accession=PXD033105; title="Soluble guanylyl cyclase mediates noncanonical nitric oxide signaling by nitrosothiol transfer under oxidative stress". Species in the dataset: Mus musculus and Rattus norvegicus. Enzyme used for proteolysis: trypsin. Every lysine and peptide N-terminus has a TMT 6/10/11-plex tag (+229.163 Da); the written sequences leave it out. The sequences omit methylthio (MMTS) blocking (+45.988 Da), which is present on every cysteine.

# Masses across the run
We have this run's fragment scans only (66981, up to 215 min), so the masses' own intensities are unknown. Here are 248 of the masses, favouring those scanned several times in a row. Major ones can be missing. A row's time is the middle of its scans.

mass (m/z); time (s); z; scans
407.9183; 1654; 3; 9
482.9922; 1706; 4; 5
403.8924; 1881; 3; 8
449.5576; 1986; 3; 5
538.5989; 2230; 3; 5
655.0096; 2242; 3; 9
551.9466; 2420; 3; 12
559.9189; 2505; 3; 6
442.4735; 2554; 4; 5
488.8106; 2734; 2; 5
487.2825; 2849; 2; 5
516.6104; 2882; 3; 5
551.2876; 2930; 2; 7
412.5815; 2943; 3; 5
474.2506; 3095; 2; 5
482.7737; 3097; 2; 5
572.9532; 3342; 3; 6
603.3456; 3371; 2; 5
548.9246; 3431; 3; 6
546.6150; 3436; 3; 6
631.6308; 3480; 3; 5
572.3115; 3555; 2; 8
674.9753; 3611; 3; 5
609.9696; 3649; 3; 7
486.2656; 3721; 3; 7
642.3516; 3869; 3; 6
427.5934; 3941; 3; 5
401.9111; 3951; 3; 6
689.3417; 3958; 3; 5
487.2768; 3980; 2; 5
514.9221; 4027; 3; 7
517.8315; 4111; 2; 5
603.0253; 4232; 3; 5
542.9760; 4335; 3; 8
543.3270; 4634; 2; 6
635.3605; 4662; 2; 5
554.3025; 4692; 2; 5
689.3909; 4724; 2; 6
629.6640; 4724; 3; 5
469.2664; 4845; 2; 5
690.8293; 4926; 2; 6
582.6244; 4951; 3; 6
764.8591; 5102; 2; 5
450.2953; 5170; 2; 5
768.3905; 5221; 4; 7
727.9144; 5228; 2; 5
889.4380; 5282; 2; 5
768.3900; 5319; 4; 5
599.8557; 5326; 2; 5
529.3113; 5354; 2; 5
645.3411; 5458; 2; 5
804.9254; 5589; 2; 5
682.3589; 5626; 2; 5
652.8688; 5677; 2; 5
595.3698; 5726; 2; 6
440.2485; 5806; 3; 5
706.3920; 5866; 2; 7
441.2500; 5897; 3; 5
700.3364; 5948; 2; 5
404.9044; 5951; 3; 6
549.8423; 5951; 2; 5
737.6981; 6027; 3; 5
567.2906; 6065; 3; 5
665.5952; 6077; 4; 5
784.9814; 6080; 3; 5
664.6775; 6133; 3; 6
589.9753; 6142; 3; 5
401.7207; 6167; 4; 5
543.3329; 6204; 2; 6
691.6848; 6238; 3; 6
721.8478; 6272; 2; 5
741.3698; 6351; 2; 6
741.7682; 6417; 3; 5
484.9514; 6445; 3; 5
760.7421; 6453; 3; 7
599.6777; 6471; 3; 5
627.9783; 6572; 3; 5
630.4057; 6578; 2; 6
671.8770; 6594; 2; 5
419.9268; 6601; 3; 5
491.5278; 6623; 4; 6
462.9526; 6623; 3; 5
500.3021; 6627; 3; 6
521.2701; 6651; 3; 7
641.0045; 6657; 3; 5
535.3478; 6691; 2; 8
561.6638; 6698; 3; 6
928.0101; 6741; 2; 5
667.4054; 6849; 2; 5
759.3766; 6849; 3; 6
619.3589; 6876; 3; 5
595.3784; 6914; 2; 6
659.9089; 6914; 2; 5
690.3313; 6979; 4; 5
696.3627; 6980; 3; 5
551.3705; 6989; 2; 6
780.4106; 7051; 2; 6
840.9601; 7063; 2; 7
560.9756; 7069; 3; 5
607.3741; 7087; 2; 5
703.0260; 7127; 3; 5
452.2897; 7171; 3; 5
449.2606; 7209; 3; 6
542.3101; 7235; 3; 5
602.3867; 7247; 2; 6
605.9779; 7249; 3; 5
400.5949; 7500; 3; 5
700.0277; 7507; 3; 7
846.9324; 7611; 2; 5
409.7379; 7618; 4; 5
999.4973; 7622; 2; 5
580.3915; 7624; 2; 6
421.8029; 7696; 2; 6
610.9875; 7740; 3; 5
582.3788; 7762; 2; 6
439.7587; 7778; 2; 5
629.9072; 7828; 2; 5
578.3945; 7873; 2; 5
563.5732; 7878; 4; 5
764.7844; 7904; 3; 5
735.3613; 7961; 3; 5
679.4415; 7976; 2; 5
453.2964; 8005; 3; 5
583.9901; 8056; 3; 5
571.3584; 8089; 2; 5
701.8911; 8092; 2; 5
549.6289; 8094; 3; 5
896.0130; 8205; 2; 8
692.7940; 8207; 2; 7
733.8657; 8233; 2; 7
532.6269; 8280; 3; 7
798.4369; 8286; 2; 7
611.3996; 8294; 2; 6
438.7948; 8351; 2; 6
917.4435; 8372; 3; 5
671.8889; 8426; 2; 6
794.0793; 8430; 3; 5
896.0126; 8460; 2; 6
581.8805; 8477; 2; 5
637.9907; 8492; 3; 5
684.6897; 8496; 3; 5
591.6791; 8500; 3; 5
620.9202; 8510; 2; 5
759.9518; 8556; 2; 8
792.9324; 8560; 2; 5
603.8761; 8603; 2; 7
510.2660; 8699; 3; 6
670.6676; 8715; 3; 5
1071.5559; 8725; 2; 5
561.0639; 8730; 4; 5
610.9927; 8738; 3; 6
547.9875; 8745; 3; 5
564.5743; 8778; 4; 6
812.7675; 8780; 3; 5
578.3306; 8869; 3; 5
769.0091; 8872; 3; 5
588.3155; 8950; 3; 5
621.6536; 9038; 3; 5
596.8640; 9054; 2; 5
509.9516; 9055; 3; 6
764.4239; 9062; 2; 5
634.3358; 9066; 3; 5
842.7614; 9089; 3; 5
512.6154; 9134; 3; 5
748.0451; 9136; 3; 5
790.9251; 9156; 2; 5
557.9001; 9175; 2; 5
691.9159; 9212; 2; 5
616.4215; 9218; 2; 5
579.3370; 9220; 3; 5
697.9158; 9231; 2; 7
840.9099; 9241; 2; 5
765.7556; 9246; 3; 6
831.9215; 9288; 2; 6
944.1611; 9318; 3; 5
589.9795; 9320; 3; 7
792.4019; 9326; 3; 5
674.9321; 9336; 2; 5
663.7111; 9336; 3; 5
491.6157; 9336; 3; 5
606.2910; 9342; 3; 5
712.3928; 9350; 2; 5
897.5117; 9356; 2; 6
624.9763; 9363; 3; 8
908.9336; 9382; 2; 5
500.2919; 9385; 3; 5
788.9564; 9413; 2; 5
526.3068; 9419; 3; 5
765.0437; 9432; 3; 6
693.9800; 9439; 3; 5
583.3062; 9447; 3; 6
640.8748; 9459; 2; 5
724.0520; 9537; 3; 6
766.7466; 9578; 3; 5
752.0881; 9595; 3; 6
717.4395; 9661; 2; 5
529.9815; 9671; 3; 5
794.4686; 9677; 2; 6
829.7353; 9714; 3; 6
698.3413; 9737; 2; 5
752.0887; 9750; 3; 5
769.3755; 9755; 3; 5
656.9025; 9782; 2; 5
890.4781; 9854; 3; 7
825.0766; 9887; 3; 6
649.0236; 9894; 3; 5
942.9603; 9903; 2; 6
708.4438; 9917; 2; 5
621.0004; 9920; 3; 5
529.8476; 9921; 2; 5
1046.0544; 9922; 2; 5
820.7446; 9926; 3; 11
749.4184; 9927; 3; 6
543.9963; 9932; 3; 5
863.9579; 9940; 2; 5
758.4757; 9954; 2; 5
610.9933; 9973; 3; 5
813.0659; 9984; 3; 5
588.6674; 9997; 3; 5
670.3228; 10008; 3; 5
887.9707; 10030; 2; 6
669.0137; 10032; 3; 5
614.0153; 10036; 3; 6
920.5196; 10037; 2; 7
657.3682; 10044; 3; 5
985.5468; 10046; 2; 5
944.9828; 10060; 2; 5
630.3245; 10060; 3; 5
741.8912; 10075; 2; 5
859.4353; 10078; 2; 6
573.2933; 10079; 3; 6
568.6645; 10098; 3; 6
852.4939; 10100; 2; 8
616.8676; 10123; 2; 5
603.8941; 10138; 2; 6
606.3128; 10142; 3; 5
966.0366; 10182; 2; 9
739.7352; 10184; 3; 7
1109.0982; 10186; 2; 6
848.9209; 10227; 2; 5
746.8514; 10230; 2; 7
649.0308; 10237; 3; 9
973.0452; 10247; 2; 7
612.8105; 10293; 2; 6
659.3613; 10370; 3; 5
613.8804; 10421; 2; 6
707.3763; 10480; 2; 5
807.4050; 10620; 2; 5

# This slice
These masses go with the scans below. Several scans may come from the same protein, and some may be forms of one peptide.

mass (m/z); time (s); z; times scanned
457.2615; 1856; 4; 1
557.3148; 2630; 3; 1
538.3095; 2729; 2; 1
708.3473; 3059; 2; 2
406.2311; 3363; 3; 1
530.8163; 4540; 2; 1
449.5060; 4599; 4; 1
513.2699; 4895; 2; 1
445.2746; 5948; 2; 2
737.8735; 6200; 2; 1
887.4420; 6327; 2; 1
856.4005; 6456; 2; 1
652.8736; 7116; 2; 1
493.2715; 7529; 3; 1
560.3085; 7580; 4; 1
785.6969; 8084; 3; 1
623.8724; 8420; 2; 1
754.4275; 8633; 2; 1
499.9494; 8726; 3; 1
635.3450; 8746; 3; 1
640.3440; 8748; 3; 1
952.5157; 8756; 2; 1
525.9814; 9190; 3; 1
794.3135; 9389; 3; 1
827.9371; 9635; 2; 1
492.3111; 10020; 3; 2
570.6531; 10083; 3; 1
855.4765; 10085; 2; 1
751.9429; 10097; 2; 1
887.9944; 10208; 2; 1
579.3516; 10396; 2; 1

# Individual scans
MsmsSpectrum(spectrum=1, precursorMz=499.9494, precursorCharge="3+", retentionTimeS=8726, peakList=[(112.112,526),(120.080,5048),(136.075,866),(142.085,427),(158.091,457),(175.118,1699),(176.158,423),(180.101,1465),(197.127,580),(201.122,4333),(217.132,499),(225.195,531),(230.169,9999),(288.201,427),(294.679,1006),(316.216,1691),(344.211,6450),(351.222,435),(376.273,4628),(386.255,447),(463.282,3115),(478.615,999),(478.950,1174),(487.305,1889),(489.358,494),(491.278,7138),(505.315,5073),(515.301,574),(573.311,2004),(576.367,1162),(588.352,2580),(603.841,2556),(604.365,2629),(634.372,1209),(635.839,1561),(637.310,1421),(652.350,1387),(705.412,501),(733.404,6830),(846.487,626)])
Proposed sequence: NFIELM(+15.99)EK (firm, 99%)
Source protein: Voltage-dependent calcium channel subunit alpha-2/delta-2 (Cacna2d2, Q8CFG6, Rattus norvegicus)
What each peak is: 230.169 -> intact tag, 491.278 -> b2, 733.404 -> b4, 344.211 -> b1, 505.315 -> y2, 120.080 -> F immonium, 376.273 -> y1, 463.282 -> a2, 604.365 -> b3, 588.352 -> y3-CH4SO, 487.305 -> y2-H2O, 316.216 -> a1, 652.350 -> y3, 478.950 -> prec-CH4SO^3+ iso1, 576.367 -> a3, 478.615 -> prec-CH4SO^3+, 846.487 -> b5, 705.412 -> a4

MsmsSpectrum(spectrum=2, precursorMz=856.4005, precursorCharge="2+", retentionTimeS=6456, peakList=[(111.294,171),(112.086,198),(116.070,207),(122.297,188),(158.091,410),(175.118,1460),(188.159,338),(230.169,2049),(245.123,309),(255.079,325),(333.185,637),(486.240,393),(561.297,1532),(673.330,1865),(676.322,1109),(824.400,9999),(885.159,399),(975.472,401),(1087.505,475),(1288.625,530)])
Proposed sequence: M(+15.99)SGTDLADDVEASR (good, 90%)
Source protein: Regulator of G-protein signaling 3 (Rgs3, P49797, Rattus norvegicus)
What each peak is: 824.400 -> prec-CH4SO^2+, 230.169 -> intact tag, 673.330 -> b5-CH4SO, 561.297 -> y5, 175.118 -> y1, 676.322 -> y6, 333.185 -> y3, 1087.505 -> b9-CH4SO, 158.091 -> y1-NH3, 975.472 -> y9, 245.123 -> y2-NH3, 112.086 -> R-NH3 immonium

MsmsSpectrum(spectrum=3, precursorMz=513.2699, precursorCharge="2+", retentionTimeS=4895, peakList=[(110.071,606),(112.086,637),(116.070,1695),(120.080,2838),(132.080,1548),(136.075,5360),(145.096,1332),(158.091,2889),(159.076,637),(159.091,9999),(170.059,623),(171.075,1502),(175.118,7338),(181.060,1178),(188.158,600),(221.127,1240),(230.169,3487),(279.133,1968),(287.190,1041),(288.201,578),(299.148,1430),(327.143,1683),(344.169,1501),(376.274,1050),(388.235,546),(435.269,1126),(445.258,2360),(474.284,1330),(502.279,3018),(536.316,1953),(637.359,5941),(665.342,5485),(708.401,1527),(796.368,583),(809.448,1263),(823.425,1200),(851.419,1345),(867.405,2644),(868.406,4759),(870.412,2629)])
Proposed sequence: GTGGYWR (firm, 99%)
Source protein: NAD-dependent protein deacylase sirtuin-5, mitochondrial (Sirt5, Q68FX9, Rattus norvegicus)
What each peak is: 159.091 -> W immonium, 175.118 -> y1, 665.342 -> b5, 136.075 -> Y immonium, 230.169 -> intact tag, 502.279 -> b4, 158.091 -> y1-NH3, 445.258 -> b3, 344.169 -> y2-NH3, 851.419 -> b6, 474.284 -> a4, 823.425 -> a6, 287.190 -> b1, 112.086 -> R-NH3 immonium, 159.076 -> TG internal, 388.235 -> b2

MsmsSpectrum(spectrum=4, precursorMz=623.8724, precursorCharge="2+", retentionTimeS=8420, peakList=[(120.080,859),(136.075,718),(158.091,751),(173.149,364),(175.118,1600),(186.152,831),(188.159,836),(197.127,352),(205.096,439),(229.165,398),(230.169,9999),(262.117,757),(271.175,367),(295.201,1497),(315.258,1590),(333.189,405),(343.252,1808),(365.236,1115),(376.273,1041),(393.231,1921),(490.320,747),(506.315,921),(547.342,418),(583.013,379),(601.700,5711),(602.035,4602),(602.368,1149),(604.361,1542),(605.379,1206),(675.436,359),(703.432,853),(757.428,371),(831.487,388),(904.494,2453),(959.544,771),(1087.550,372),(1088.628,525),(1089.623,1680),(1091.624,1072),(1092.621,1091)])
Proposed sequence: IFGGVQQLR (firm, 99%)
Source protein: Voltage-dependent calcium channel subunit alpha-2/delta-2 (Cacna2d2, Q8CFG6, Rattus norvegicus)
What each peak is: 230.169 -> intact tag, 904.494 -> y8, 343.252 -> b1, 175.118 -> y1, 315.258 -> a1, 604.361 -> b4, 120.080 -> F immonium, 703.432 -> b5, 959.544 -> b7, 262.117 -> FGG internal, 158.091 -> y1-NH3, 490.320 -> b2, 547.342 -> b3, 831.487 -> b6, 757.428 -> y7, 271.175 -> y2-NH3, 675.436 -> a5

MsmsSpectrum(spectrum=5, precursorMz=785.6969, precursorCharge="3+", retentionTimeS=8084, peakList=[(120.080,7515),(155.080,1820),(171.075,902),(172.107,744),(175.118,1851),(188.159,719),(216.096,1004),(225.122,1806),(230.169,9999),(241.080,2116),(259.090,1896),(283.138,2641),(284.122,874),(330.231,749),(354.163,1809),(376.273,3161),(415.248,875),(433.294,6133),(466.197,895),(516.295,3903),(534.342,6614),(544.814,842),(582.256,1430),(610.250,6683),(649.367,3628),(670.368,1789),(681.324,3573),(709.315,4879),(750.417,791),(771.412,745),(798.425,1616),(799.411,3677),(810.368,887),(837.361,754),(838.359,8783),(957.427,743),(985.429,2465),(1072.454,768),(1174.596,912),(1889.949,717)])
Proposed sequence: SCSGVEFSTSGSSNTDTGK (firm, 99%)
Source protein: Non-selective voltage-gated ion channel VDAC2 (Vdac2, P81155, Rattus norvegicus)
What each peak is: 230.169 -> intact tag, 838.359 -> b6, 120.080 -> F immonium, 610.250 -> b4, 534.342 -> y3, 433.294 -> y2, 709.315 -> b5, 649.367 -> y4, 681.324 -> a5, 376.273 -> y1, 985.429 -> b7, 582.256 -> a4, 216.096 -> NT internal, 466.197 -> b2, 810.368 -> a6, 750.417 -> y5, 1072.454 -> b8, 957.427 -> a7

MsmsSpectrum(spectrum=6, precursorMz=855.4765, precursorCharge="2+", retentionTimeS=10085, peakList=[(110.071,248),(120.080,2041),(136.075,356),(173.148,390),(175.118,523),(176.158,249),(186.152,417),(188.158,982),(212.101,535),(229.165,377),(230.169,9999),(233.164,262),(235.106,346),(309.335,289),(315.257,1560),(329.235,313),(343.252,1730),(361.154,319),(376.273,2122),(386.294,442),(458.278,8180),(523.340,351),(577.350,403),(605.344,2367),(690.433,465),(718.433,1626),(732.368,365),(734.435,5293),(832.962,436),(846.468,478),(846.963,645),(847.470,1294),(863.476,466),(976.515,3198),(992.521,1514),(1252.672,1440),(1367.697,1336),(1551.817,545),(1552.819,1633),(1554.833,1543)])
Proposed sequence: LDFIEEPNFK (firm, 99%)
Source protein: Voltage-dependent calcium channel subunit alpha-2/delta-2 (Cacna2d2, Q8CFG6, Rattus norvegicus)
What each peak is: 230.169 -> intact tag, 458.278 -> b2, 734.435 -> y4, 976.515 -> b6, 605.344 -> b3, 376.273 -> y1, 120.080 -> F immonium, 343.252 -> b1, 718.433 -> b4, 315.257 -> a1, 992.521 -> y6, 1252.672 -> y8, 1367.697 -> y9, 847.470 -> b5, 846.963 -> prec-NH3^2+, 212.101 -> PN internal, 846.468 -> prec-H2O^2+, 863.476 -> y5, 690.433 -> a4, 577.350 -> a3, 523.340 -> y2

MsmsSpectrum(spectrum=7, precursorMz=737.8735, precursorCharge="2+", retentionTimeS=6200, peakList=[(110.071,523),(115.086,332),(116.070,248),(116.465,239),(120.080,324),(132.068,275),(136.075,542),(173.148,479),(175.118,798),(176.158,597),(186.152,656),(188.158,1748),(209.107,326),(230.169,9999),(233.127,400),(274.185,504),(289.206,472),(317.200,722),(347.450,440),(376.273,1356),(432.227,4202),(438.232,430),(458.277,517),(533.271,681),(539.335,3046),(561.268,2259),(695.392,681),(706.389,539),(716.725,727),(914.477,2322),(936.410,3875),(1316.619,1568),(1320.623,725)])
Proposed sequence: SDEPYDYK (firm, 99%)
Source protein: Kynurenine--oxoglutarate transaminase 3 (Kyat3, Q58FK9, Rattus norvegicus)
What each peak is: 230.169 -> intact tag, 432.227 -> b2, 936.410 -> b6, 539.335 -> y2, 914.477 -> y5, 561.268 -> b3, 376.273 -> y1, 317.200 -> b1, 533.271 -> a3, 136.075 -> Y immonium, 289.206 -> a1

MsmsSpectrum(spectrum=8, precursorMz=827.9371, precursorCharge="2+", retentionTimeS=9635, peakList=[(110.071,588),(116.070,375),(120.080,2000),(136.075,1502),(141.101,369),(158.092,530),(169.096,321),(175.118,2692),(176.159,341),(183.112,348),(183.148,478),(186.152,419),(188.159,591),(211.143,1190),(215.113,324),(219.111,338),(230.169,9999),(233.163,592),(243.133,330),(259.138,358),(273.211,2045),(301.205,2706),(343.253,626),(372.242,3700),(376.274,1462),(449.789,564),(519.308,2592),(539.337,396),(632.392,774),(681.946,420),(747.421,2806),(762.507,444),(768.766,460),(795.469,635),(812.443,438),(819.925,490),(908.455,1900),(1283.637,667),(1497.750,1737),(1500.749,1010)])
Proposed sequence: AAFIDNLNQYTR (firm, 99%)
Source protein: Kynurenine--oxoglutarate transaminase 3 (Kyat3, Q58FK9, Rattus norvegicus)
What each peak is: 230.169 -> intact tag, 372.242 -> b2, 747.421 -> b5, 301.205 -> b1, 175.118 -> y1, 519.308 -> b3, 273.211 -> a1, 120.080 -> F immonium, 908.455 -> y7, 136.075 -> Y immonium, 632.392 -> b4, 1283.637 -> y10, 158.092 -> y1-NH3, 259.138 -> y2-NH3, 219.111 -> AF internal

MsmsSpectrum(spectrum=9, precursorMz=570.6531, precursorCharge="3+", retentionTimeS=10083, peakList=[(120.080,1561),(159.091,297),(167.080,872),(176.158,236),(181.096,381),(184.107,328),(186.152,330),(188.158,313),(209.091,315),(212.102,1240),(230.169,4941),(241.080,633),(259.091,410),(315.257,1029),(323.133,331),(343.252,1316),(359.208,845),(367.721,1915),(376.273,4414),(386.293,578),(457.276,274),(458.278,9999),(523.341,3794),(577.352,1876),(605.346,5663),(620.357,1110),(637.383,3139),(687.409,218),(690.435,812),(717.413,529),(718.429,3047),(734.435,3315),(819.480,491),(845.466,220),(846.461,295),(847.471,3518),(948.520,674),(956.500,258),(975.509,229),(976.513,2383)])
Same neutral mass as scan 6, at another charge and at about the same time. Recurring here: that scan's b2, b3, b4, b5, b6, y1, y2 and y4.
Proposed sequence: LDFIEEPNFK (firm, 99%)
Source protein: Voltage-dependent calcium channel subunit alpha-2/delta-2 (Cacna2d2, Q8CFG6, Rattus norvegicus)
What each peak is: 458.278 -> b2, 605.346 -> b3, 230.169 -> intact tag, 376.273 -> y1, 523.341 -> y2, 847.471 -> b5, 734.435 -> y4, 637.383 -> y3, 718.429 -> b4, 976.513 -> b6, 367.721 -> y4^2+, 577.352 -> a3, 120.080 -> F immonium, 343.252 -> b1, 212.102 -> PN internal, 620.357 -> y3-NH3, 315.257 -> a1, 359.208 -> y4-NH3^2+, 690.435 -> a4, 948.520 -> a6, 241.080 -> EE-H2O internal, 717.413 -> y4-NH3, 819.480 -> a5, 259.091 -> EE internal, 184.107 -> PN-CO internal, 845.466 -> y5-H2O

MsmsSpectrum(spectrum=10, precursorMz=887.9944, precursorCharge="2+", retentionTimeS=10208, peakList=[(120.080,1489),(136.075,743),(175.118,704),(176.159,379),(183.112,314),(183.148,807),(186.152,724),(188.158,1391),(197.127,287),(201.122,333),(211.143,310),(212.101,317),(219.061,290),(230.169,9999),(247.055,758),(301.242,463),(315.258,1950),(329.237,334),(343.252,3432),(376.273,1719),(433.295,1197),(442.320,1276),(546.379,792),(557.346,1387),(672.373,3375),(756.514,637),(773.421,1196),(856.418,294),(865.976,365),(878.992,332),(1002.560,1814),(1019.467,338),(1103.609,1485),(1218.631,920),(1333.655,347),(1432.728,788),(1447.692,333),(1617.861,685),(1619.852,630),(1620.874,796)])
Proposed sequence: IVDDTPCPLLGK (firm, 99%)
Source protein: Choline transporter-like protein 2 (Slc44a2, B4F795, Rattus norvegicus)
What each peak is: 230.169 -> intact tag, 343.252 -> b1, 672.373 -> b4, 315.258 -> a1, 1002.560 -> y7, 376.273 -> y1, 1103.609 -> y8, 557.346 -> b3, 442.320 -> b2, 433.295 -> y2, 773.421 -> b5, 1218.631 -> y9, 183.148 -> PL-CO internal, 546.379 -> y3, 1432.728 -> y11, 247.055 -> PC internal, 756.514 -> y5, 1333.655 -> y10, 1019.467 -> b7, 878.992 -> prec-H2O^2+, 211.143 -> PL internal, 219.061 -> PC-CO internal

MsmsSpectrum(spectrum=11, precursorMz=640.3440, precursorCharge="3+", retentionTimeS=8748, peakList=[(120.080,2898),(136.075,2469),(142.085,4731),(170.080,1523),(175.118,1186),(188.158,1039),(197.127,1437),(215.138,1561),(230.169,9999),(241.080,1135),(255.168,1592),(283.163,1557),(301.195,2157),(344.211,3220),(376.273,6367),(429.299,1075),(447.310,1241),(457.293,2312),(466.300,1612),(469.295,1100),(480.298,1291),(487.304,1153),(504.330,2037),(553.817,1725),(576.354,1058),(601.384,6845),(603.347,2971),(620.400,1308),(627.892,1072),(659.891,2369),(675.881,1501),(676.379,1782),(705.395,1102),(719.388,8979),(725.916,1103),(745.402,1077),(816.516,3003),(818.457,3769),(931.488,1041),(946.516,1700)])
Proposed sequence: NLFDVQENEPQK (firm, 99%)
Source protein: Voltage-dependent calcium channel subunit alpha-2/delta-2 (Cacna2d2, Q8CFG6, Rattus norvegicus)
What each peak is: 230.169 -> intact tag, 719.388 -> b4, 601.384 -> y3, 376.273 -> y1, 818.457 -> b5, 344.211 -> b1, 120.080 -> F immonium, 457.293 -> b2, 301.195 -> y3^2+, 504.330 -> y2, 946.516 -> b6, 487.304 -> y2-NH3, 429.299 -> a2

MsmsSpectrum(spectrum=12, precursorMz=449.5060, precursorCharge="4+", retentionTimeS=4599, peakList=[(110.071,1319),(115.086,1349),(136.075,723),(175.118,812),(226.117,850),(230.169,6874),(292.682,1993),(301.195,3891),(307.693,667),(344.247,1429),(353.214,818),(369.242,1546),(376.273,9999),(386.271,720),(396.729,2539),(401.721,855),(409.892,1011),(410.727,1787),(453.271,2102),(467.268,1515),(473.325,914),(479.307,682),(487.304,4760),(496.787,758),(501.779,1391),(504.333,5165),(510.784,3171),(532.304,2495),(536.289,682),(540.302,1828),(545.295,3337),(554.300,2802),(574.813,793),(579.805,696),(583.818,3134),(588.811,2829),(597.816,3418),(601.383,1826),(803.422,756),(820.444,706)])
Proposed sequence: RYPSSISSSPQK (firm, 99%)
Source protein: Ubiquitin-associated protein 2-like (Ubap2l, Q80X50, Mus musculus)
What each peak is: 376.273 -> y1, 230.169 -> intact tag, 504.333 -> y2, 487.304 -> y2-NH3, 301.195 -> y3^2+, 597.816 -> b9^2+, 545.295 -> b8-H2O^2+, 510.784 -> b7^2+, 588.811 -> b9-H2O^2+, 554.300 -> b8^2+, 532.304 -> b2-NH3, 292.682 -> y3-NH3^2+, 601.383 -> y3, 410.727 -> b5^2+, 467.268 -> b6^2+, 501.779 -> b7-H2O^2+, 401.721 -> b5-H2O^2+, 226.117 -> PQ internal, 803.422 -> b5-NH3, 136.075 -> Y immonium, 386.271 -> b1, 820.444 -> b5

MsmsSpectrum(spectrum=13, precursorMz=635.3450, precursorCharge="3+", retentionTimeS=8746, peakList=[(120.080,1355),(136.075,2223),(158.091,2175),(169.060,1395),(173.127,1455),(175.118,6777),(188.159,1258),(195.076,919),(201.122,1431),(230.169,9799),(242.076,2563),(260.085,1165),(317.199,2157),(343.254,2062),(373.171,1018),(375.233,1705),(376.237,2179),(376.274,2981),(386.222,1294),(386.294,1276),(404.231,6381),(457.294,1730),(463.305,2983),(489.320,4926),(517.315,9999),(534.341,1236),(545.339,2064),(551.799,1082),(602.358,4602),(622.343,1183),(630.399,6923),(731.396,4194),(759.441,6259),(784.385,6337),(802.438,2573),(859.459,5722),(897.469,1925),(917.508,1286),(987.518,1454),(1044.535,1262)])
Proposed sequence: SSLIETGQGAEGGLSLR (firm, 99%)
Source protein: Regulator of G-protein signaling 3 (Rgs3, P49797, Rattus norvegicus)
What each peak is: 517.315 -> b3, 230.169 -> intact tag, 630.399 -> b4, 175.118 -> y1, 404.231 -> b2, 759.441 -> b5, 859.459 -> y9, 489.320 -> a3, 602.358 -> y6, 731.396 -> y7, 802.438 -> y8, 376.237 -> a2, 158.091 -> y1-NH3, 317.199 -> b1, 545.339 -> y5, 375.233 -> y3, 173.127 -> SL-CO internal, 987.518 -> y10, 201.122 -> SL internal, 386.222 -> b2-H2O, 917.508 -> b7, 1044.535 -> y11

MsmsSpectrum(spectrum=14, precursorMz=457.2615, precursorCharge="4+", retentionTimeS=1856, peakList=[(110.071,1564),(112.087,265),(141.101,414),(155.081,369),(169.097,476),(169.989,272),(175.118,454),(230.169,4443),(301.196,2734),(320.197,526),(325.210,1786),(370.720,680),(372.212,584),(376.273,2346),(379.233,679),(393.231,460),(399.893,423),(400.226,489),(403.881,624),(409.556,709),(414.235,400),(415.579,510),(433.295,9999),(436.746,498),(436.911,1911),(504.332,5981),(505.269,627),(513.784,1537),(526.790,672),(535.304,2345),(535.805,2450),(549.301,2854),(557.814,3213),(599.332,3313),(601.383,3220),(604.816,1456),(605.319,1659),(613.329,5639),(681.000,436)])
Proposed sequence: RRNESPGAQPAGK (good, 95%)
Source protein: Regulator of G-protein signaling 3 (Rgs3, P49797, Rattus norvegicus)
What each peak is: 433.295 -> y2, 504.332 -> y3, 613.329 -> b9^2+, 230.169 -> intact tag, 601.383 -> y4, 549.301 -> b8^2+, 301.196 -> y4^2+, 376.273 -> y1, 605.319 -> b9-NH3^2+ iso1, 513.784 -> b7^2+, 604.816 -> b9-NH3^2+, 505.269 -> b7-NH3^2+, 320.197 -> b3-NH3^2+, 436.746 -> b5^2+, 169.097 -> PA internal, 393.231 -> b4^2+, 141.101 -> PA-CO internal, 155.081 -> PG internal, 112.087 -> R-NH3 immonium

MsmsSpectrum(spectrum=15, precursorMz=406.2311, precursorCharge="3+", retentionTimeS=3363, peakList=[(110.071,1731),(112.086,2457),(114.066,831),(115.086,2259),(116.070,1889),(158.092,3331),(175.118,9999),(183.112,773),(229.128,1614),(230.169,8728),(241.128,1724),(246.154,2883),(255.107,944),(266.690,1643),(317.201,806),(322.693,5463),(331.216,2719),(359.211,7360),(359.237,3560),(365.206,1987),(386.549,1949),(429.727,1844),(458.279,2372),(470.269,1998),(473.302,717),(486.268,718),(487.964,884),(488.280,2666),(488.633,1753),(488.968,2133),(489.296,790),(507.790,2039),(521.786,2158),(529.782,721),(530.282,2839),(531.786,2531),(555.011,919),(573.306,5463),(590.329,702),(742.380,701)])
Proposed sequence: EVDRELAR (firm, 99%)
Source protein: NAD-dependent protein deacylase sirtuin-5, mitochondrial (Sirt5, Q68FX9, Rattus norvegicus)
What each peak is: 175.118 -> y1, 230.169 -> intact tag, 359.211 -> b1, 322.693 -> y5^2+, 573.306 -> b3, 359.237 -> y3, 158.092 -> y1-NH3, 246.154 -> y2, 331.216 -> a1, 488.280 -> y4, 112.086 -> R-NH3 immonium, 458.279 -> b2, 521.786 -> b7^2+, 470.269 -> y4-H2O, 365.206 -> b4^2+, 429.727 -> b5^2+, 229.128 -> y2-NH3, 486.268 -> b6^2+, 742.380 -> y6-NH3

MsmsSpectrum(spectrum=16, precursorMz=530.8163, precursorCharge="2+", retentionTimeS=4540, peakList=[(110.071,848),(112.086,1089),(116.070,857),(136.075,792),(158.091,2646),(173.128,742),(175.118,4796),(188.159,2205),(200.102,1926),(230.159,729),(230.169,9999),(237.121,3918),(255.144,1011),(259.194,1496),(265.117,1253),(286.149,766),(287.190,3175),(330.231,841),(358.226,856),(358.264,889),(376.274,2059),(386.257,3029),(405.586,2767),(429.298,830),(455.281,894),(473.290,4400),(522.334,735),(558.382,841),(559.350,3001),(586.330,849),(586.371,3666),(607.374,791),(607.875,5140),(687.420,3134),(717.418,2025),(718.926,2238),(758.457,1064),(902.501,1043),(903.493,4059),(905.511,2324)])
Proposed sequence: GVSLTAQR (firm, 99%)
Source protein: Kidney mitochondrial carrier protein 1 (Slc25a30, Q5PQM9, Rattus norvegicus)
What each peak is: 230.169 -> intact tag, 175.118 -> y1, 473.290 -> b3, 586.371 -> b4, 287.190 -> b1, 687.420 -> b5, 386.257 -> b2, 158.091 -> y1-NH3, 259.194 -> a1, 112.086 -> R-NH3 immonium, 758.457 -> b6, 455.281 -> b3-H2O, 358.264 -> a2, 558.382 -> a4, 286.149 -> y2-NH3

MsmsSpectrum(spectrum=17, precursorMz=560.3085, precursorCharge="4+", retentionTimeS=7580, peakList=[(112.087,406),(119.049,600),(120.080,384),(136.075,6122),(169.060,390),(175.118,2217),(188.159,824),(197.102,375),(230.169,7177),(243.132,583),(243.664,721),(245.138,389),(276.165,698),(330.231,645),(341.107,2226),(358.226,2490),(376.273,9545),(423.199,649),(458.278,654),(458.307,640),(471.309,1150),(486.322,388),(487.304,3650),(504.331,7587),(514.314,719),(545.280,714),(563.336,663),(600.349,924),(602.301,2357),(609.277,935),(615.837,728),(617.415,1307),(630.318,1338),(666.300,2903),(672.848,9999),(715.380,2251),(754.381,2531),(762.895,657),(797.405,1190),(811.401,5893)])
Proposed sequence: QLEDGRTLSDYNIQK (firm, 99%)
Source protein: Ubiquitin-ribosomal protein eS31 fusion protein (Rps27a, P62982, Rattus norvegicus) (or a close relative)
What each peak is: 672.848 -> b10^2+, 376.273 -> y1, 504.331 -> y2, 230.169 -> intact tag, 136.075 -> Y immonium, 811.401 -> b12^2+, 487.304 -> y2-NH3, 754.381 -> b11^2+, 358.226 -> b1, 715.380 -> b4, 617.415 -> y3, 471.309 -> b2, 600.349 -> b3, 330.231 -> a1, 243.132 -> LE internal, 112.087 -> R-NH3 immonium, 486.322 -> y2-H2O

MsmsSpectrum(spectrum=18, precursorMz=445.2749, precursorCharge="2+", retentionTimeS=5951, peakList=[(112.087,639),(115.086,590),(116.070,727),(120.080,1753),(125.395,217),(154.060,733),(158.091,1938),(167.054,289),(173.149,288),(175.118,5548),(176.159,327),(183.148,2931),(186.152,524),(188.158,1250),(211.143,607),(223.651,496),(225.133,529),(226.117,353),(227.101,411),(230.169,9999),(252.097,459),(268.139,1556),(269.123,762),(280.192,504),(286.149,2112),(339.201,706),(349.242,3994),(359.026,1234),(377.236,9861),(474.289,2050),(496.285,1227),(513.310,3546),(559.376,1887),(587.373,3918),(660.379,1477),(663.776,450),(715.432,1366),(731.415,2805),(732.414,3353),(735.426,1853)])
Proposed sequence: no reliable match

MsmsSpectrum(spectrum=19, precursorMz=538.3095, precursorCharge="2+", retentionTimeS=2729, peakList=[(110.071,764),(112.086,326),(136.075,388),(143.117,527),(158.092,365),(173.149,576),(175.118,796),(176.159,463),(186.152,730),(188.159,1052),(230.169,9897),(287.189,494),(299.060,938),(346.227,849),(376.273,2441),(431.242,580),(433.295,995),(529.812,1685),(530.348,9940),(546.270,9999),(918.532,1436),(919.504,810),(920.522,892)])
Proposed sequence: GSGDPGK (firm, 98%)
Source protein: Transcription factor Sp1 (Sp1, Q01714, Rattus norvegicus)
What each peak is: 546.270 -> b4, 530.348 -> y3, 230.169 -> intact tag, 376.273 -> y1, 433.295 -> y2, 346.227 -> a2, 431.242 -> b3, 287.189 -> b1

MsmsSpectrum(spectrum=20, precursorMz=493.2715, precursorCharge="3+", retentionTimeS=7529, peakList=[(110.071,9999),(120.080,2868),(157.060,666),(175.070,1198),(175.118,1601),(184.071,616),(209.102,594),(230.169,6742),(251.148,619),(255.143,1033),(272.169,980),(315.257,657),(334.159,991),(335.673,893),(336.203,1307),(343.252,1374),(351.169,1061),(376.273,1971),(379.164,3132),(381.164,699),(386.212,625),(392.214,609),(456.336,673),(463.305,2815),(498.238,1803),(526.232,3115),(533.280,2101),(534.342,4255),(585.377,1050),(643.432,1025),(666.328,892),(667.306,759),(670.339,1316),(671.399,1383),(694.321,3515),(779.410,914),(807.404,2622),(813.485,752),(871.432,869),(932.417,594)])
Proposed sequence: CFPAIHASK (firm, 99%)
Source protein: Choline transporter-like protein 2 (Slc44a2, B4F795, Rattus norvegicus)
What each peak is: 110.071 -> H immonium, 230.169 -> intact tag, 534.342 -> y3, 694.321 -> b4, 379.164 -> b1, 526.232 -> b2, 120.080 -> F immonium, 463.305 -> y2, 807.404 -> b5, 376.273 -> y1, 498.238 -> a2, 671.399 -> y4, 336.203 -> y4^2+, 351.169 -> a1, 779.410 -> a5, 666.328 -> a4, 251.148 -> IH internal, 209.102 -> HA internal

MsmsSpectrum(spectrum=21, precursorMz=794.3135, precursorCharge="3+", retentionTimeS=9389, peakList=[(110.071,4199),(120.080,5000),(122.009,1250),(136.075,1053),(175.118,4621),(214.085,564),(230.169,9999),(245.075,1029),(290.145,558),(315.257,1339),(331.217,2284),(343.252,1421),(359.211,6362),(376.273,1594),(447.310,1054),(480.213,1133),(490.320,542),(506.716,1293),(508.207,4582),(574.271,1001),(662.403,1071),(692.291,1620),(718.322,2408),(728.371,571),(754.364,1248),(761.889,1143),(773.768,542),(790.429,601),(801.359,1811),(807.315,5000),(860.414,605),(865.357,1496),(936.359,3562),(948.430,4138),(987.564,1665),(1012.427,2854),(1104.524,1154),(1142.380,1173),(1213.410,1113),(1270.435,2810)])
Proposed sequence: ECPSDECGAGVFM(+15.99)GSHFDR (firm, 99%)
Source protein: Ubiquitin-ribosomal protein eS31 fusion protein (Rps27a, P62982, Rattus norvegicus)
What each peak is: 230.169 -> intact tag, 359.211 -> b1, 120.080 -> F immonium, 807.315 -> b5, 175.118 -> y1, 508.207 -> b2, 110.071 -> H immonium, 948.430 -> y8-CH4SO, 936.359 -> b6, 1012.427 -> y8, 1270.435 -> b10, 718.322 -> y6, 331.217 -> a1, 801.359 -> y7-CH4SO, 692.291 -> b4, 865.357 -> y7, 506.716 -> y8^2+, 1142.380 -> b8, 480.213 -> a2, 1213.410 -> b9, 245.075 -> DE internal, 574.271 -> y4, 290.145 -> y2

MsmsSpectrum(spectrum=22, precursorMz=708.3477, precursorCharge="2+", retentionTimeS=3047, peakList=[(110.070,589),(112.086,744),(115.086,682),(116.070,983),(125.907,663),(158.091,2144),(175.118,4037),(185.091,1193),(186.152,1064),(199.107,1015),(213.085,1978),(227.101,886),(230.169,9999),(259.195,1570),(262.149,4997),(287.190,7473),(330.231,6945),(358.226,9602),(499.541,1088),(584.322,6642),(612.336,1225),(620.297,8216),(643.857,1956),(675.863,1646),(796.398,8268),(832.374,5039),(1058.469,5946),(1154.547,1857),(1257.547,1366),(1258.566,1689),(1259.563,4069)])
Proposed sequence: GAPEPDTQESR (firm, 99%)
Source protein: NAD-dependent protein deacylase sirtuin-5, mitochondrial (Sirt5, Q68FX9, Rattus norvegicus)
What each peak is: 230.169 -> intact tag, 358.226 -> b2, 796.398 -> b6, 620.297 -> y5, 287.190 -> b1, 330.231 -> a2, 584.322 -> b4, 1058.469 -> y9, 832.374 -> y7, 262.149 -> y2, 175.118 -> y1, 158.091 -> y1-NH3, 213.085 -> PD internal, 1154.547 -> b9, 259.195 -> a1, 185.091 -> PD-CO internal, 199.107 -> PE-CO internal, 227.101 -> PE internal, 112.086 -> R-NH3 immonium

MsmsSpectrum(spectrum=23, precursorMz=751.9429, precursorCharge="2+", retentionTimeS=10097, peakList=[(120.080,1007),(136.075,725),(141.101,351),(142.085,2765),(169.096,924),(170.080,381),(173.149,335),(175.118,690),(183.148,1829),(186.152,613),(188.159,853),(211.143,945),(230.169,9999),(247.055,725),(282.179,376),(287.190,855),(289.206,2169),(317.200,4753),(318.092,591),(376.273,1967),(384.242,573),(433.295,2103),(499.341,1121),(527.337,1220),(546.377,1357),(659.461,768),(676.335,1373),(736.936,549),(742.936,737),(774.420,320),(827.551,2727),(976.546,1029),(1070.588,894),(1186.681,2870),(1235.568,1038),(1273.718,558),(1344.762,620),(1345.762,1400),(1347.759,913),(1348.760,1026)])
Proposed sequence: SPICPALLGK (firm, 99%)
Source protein: NAD-dependent protein deacylase sirtuin-5, mitochondrial (Sirt5, Q68FX9, Rattus norvegicus)
What each peak is: 230.169 -> intact tag, 317.200 -> b1, 1186.681 -> y9, 827.551 -> y6, 289.206 -> a1, 433.295 -> y2, 376.273 -> y1, 183.148 -> PI-CO internal, 676.335 -> b4, 546.377 -> y3, 527.337 -> b3, 499.341 -> a3, 976.546 -> y7, 211.143 -> PI internal, 169.096 -> PA internal, 1070.588 -> b8, 659.461 -> y4, 742.936 -> prec-H2O^2+, 247.055 -> CP internal, 318.092 -> CPA internal, 282.179 -> PAL internal, 141.101 -> PA-CO internal

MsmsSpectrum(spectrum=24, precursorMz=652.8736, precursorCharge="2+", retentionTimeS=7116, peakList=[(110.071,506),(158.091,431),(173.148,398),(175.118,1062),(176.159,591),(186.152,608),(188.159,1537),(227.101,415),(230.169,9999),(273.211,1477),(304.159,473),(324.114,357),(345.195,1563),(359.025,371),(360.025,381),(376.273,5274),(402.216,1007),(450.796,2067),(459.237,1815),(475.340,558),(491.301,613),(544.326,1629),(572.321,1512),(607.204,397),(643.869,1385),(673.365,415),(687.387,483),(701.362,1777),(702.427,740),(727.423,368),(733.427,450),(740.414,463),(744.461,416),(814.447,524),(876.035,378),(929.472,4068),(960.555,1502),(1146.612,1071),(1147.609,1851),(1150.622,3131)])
Proposed sequence: DGGLELDK (firm, 99%)
Source protein: Rho guanine nucleotide exchange factor 17 (Arhgef17, A0A0G2JXT9, Rattus norvegicus)
What each peak is: 230.169 -> intact tag, 376.273 -> y1, 929.472 -> b7, 459.237 -> b3, 701.362 -> b5, 544.326 -> a4, 345.195 -> b1, 572.321 -> b4, 960.555 -> y7, 643.869 -> prec-H2O^2+, 402.216 -> b2, 491.301 -> y2, 814.447 -> b6, 733.427 -> y4, 673.365 -> a5

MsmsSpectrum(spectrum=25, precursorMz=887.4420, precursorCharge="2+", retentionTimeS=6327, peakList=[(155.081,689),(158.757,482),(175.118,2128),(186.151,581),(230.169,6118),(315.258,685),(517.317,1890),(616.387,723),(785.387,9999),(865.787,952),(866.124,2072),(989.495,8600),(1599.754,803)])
Proposed sequence: LSSVEEDPGVNQDR (good, 90%)
Source protein: 3-hydroxy-3-methylglutaryl-coenzyme A reductase (Hmgcr, P51639, Rattus norvegicus)
What each peak is: 785.387 -> y7, 989.495 -> b7, 230.169 -> intact tag, 175.118 -> y1, 517.317 -> b3, 1599.754 -> b13, 616.387 -> b4, 155.081 -> PG internal, 315.258 -> a1

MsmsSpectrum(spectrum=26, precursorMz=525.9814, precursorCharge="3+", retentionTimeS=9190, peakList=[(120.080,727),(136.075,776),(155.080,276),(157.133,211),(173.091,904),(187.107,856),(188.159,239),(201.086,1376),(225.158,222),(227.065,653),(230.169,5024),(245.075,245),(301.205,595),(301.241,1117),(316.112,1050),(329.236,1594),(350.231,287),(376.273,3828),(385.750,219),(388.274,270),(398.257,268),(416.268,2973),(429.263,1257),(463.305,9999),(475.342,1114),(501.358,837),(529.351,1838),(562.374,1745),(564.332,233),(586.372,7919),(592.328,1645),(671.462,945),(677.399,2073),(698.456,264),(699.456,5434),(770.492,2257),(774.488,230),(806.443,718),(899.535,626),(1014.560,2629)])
Proposed sequence: VSLGLAEDVSK (firm, 99%)
Source protein: 3-hydroxy-3-methylglutaryl-coenzyme A reductase (Hmgcr, P51639, Rattus norvegicus)
What each peak is: 463.305 -> y2, 586.372 -> b4, 699.456 -> b5, 230.169 -> intact tag, 376.273 -> y1, 416.268 -> b2, 1014.560 -> b8, 770.492 -> b6, 677.399 -> y4, 529.351 -> b3, 562.374 -> y3, 329.236 -> b1, 201.086 -> AE internal, 301.241 -> a1, 316.112 -> AED internal, 671.462 -> a5, 173.091 -> AE-CO internal, 187.107 -> VS internal, 501.358 -> a3, 806.443 -> y5, 227.065 -> ED-H2O internal, 899.535 -> b7, 388.274 -> a2, 398.257 -> b2-H2O, 245.075 -> ED internal

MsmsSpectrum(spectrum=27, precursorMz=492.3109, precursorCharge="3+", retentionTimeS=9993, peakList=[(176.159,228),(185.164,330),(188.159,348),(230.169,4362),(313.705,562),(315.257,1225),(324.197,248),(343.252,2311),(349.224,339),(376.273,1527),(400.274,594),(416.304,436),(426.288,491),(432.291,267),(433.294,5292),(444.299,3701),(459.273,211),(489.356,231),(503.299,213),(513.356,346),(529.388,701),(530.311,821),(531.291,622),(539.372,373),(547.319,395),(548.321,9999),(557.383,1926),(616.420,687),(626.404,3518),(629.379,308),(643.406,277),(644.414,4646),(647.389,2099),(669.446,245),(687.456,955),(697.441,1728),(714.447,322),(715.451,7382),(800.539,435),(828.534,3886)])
Proposed sequence: LTLSALVDGK (firm, 99%)
Source protein: Non-selective voltage-gated ion channel VDAC2 (Vdac2, P81155, Rattus norvegicus) (or a close relative)
What each peak is: 548.321 -> y3, 715.451 -> b5, 433.294 -> y2, 644.414 -> b4, 230.169 -> intact tag, 828.534 -> b6, 444.299 -> b2, 626.404 -> b4-H2O, 343.252 -> b1, 647.389 -> y4, 557.383 -> b3, 697.441 -> b5-H2O, 376.273 -> y1, 315.257 -> a1, 687.456 -> a5, 530.311 -> y3-H2O, 529.388 -> a3, 616.420 -> a4, 531.291 -> y3-NH3, 426.288 -> b2-H2O, 416.304 -> a2, 800.539 -> a6, 539.372 -> b3-H2O, 629.379 -> y4-H2O, 324.197 -> y4^2+

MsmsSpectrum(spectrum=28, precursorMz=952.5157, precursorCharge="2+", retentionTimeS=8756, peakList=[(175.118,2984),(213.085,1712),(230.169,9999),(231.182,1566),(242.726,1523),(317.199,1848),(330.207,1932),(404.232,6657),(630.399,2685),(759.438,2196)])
Same neutral mass as scan 13, at another charge and at about the same time. Recurring here: that scan's b1, b2, b4, b5 and y1.
Proposed sequence: SSLIETGQGAEGGLSLR (good, 90%)
Source protein: Regulator of G-protein signaling 3 (Rgs3, P49797, Rattus norvegicus)
What each peak is: 230.169 -> intact tag, 404.232 -> b2, 175.118 -> y1, 630.399 -> b4, 759.438 -> b5, 317.199 -> b1

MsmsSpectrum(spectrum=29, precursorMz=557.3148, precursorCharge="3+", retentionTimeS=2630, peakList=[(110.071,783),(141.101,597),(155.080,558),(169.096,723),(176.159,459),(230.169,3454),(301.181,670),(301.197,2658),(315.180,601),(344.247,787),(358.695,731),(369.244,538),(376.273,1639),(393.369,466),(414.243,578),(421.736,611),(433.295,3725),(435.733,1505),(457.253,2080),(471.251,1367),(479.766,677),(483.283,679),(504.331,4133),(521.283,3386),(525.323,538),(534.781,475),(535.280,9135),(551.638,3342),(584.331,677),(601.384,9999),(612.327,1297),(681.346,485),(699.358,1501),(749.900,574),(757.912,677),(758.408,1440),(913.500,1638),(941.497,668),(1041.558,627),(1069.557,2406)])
Against scan 14, this peptide measures about 156.09 Da lighter. Shared peaks include scan 14's y1, y2, y3, y4 and y4^2+. Moved by the same mass, divided by the ion's charge: scan 14's b4^2+ to 315.180 (b3^2+ here), b5^2+ to 358.695 (b4^2+ here), b7^2+ to 435.733 (b6^2+ here), b8^2+ to 471.251 (b7^2+ here), b9^2+ to 535.280 (b8^2+ here).
Proposed sequence: RNESPGAQPAGK (firm, 99%)
Source protein: Regulator of G-protein signaling 3 (Rgs3, P49797, Rattus norvegicus)
What each peak is: 601.384 -> y4, 535.280 -> b8^2+, 504.331 -> y3, 433.295 -> y2, 230.169 -> intact tag, 551.638 -> prec-NH3^3+, 301.197 -> y4^2+, 1069.557 -> b8, 376.273 -> y1, 913.500 -> a7, 435.733 -> b6^2+, 699.358 -> b4-NH3, 471.251 -> b7^2+, 612.327 -> b3-NH3, 358.695 -> b4^2+, 169.096 -> PA internal, 483.283 -> b2-NH3, 941.497 -> b7, 1041.558 -> a8, 315.180 -> b3^2+, 141.101 -> PA-CO internal, 155.080 -> PG internal

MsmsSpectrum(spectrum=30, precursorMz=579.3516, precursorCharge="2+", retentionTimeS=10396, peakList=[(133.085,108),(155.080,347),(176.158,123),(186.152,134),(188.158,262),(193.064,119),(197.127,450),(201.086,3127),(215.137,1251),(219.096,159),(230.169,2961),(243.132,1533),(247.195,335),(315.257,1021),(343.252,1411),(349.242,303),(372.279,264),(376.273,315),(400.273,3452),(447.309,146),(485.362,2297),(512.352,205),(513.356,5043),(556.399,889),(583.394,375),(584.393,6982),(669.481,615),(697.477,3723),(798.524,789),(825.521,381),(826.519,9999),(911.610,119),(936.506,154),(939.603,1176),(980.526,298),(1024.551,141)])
Proposed sequence: LGLALELEA (firm, 99%)
Source protein: Non-selective voltage-gated ion channel VDAC2 (Vdac2, P81155, Rattus norvegicus)
What each peak is: 826.519 -> b6, 584.393 -> b4, 513.356 -> b3, 697.477 -> b5, 400.273 -> b2, 201.086 -> y2-H2O, 230.169 -> intact tag, 485.362 -> a3, 243.132 -> LE internal, 343.252 -> b1, 215.137 -> LE-CO internal, 939.603 -> b7, 315.257 -> a1, 556.399 -> a4, 798.524 -> a6, 669.481 -> a5, 372.279 -> a2, 219.096 -> y2, 911.610 -> a7

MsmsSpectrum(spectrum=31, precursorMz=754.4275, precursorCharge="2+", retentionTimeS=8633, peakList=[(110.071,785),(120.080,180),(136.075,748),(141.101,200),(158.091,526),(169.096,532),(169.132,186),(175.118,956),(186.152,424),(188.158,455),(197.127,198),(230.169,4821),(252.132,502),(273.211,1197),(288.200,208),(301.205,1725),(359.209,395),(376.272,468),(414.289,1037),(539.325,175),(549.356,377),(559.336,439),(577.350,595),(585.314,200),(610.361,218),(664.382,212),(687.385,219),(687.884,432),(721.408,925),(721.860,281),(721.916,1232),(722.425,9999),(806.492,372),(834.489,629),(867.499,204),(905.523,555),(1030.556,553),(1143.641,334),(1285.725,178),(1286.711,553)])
Proposed sequence: ALYSGIAPAM(+15.99)LR (firm, 99%)
Source protein: Kidney mitochondrial carrier protein 1 (Slc25a30, Q5PQM9, Rattus norvegicus)
What each peak is: 722.425 -> prec-CH4SO^2+, 230.169 -> intact tag, 301.205 -> b1, 273.211 -> a1, 414.289 -> b2, 175.118 -> y1, 721.408 -> b5, 136.075 -> Y immonium, 834.489 -> b6, 577.350 -> b3, 905.523 -> b7, 1030.556 -> y10-CH4SO, 158.091 -> y1-NH3, 559.336 -> b3-H2O, 549.356 -> a3, 806.492 -> a6, 1143.641 -> y11-CH4SO, 610.361 -> y6-CH4SO, 664.382 -> b4, 288.200 -> y2, 867.499 -> y9-CH4SO, 539.325 -> y5-CH4SO

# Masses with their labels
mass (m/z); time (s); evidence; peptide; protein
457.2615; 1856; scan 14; RRNESPGAQPAGK; Rgs3
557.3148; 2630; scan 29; RNESPGAQPAGK; Rgs3
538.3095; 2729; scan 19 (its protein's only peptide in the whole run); GSGDPGK; Sp1 (rests on one peptide)
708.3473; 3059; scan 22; GAPEPDTQESR; Sirt5
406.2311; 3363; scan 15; EVDRELAR; Sirt5
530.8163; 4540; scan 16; GVSLTAQR; Slc25a30
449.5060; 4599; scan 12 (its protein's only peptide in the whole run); RYPSSISSSPQK; Ubap2l (rests on one peptide)
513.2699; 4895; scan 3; GTGGYWR; Sirt5
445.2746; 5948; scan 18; no label; -
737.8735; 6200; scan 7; SDEPYDYK; Kyat3
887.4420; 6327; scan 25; LSSVEEDPGVNQDR; Hmgcr
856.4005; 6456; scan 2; M(+15.99)SGTDLADDVEASR; Rgs3
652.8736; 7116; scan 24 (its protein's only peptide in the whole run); DGGLELDK; Arhgef17 (rests on one peptide)
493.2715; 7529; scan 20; CFPAIHASK; Slc44a2
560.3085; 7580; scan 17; QLEDGRTLSDYNIQK; Rps27a (or a close relative)
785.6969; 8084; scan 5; SCSGVEFSTSGSSNTDTGK; Vdac2
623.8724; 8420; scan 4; IFGGVQQLR; Cacna2d2
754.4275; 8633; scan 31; ALYSGIAPAM(+15.99)LR; Slc25a30
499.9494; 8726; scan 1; NFIELM(+15.99)EK; Cacna2d2
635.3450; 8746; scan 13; SSLIETGQGAEGGLSLR; Rgs3
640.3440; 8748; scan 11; NLFDVQENEPQK; Cacna2d2
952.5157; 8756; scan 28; SSLIETGQGAEGGLSLR; Rgs3
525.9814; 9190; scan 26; VSLGLAEDVSK; Hmgcr
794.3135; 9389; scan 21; ECPSDECGAGVFM(+15.99)GSHFDR; Rps27a
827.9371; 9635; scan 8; AAFIDNLNQYTR; Kyat3
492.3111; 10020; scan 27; LTLSALVDGK; Vdac2 (or a close relative)
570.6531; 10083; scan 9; LDFIEEPNFK; Cacna2d2
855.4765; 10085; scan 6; LDFIEEPNFK; Cacna2d2
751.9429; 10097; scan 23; SPICPALLGK; Sirt5
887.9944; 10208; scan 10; IVDDTPCPLLGK; Slc44a2
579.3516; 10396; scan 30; LGLALELEA; Vdac2

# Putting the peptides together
- Scans 1, 4, 6, 9 and 11: 4 peptides of Voltage-dependent calcium channel subunit alpha-2/delta-2 (Cacna2d2, Q8CFG6, Rattus norvegicus). These scans cover residues 90-98, 106-117, 192-201 and 710-717 of its 1157 residues.
- Scans 2, 13, 14, 28 and 29: 4 peptides of Regulator of G-protein signaling 3 (Rgs3, P49797, Rattus norvegicus). These scans cover residues 686-702, 776-789 and 809-821 of its 967 residues.
- Scans 3, 15, 22 and 23: 4 peptides of NAD-dependent protein deacylase sirtuin-5, mitochondrial (Sirt5, Q68FX9, Rattus norvegicus). These scans cover residues 72-78, 178-198 and 234-241 of its 310 residues.
- Scans 5, 27 and 30: 3 peptides of Non-selective voltage-gated ion channel VDAC2 (Vdac2, P81155, Rattus norvegicus). These scans cover residues 47-65, 269-278 and 287-295 of its 295 residues. 1 of the peptides could also come from a close relative.
- Scans 7 and 8: 2 peptides of Kynurenine--oxoglutarate transaminase 3 (Kyat3, Q58FK9, Rattus norvegicus). These scans cover residues 88-99 and 389-396 of its 454 residues.
- Scans 10 and 20: 2 peptides of Choline transporter-like protein 2 (Slc44a2, B4F795, Rattus norvegicus). These scans cover residues 172-180 and 395-406 of its 705 residues.
- Scans 16 and 31: 2 peptides of Kidney mitochondrial carrier protein 1 (Slc25a30, Q5PQM9, Rattus norvegicus). These scans cover residues 67-78 and 164-171 of its 291 residues.
- Scans 17 and 21: 2 peptides of Ubiquitin-ribosomal protein eS31 fusion protein (Rps27a, P62982, Rattus norvegicus). These scans cover residues 49-63 and 120-138 of its 156 residues. 1 of the peptides could also come from a close relative.
- Scans 25 and 26: 2 peptides of 3-hydroxy-3-methylglutaryl-coenzyme A reductase (Hmgcr, P51639, Rattus norvegicus). These scans cover residues 289-299 and 382-395 of its 887 residues.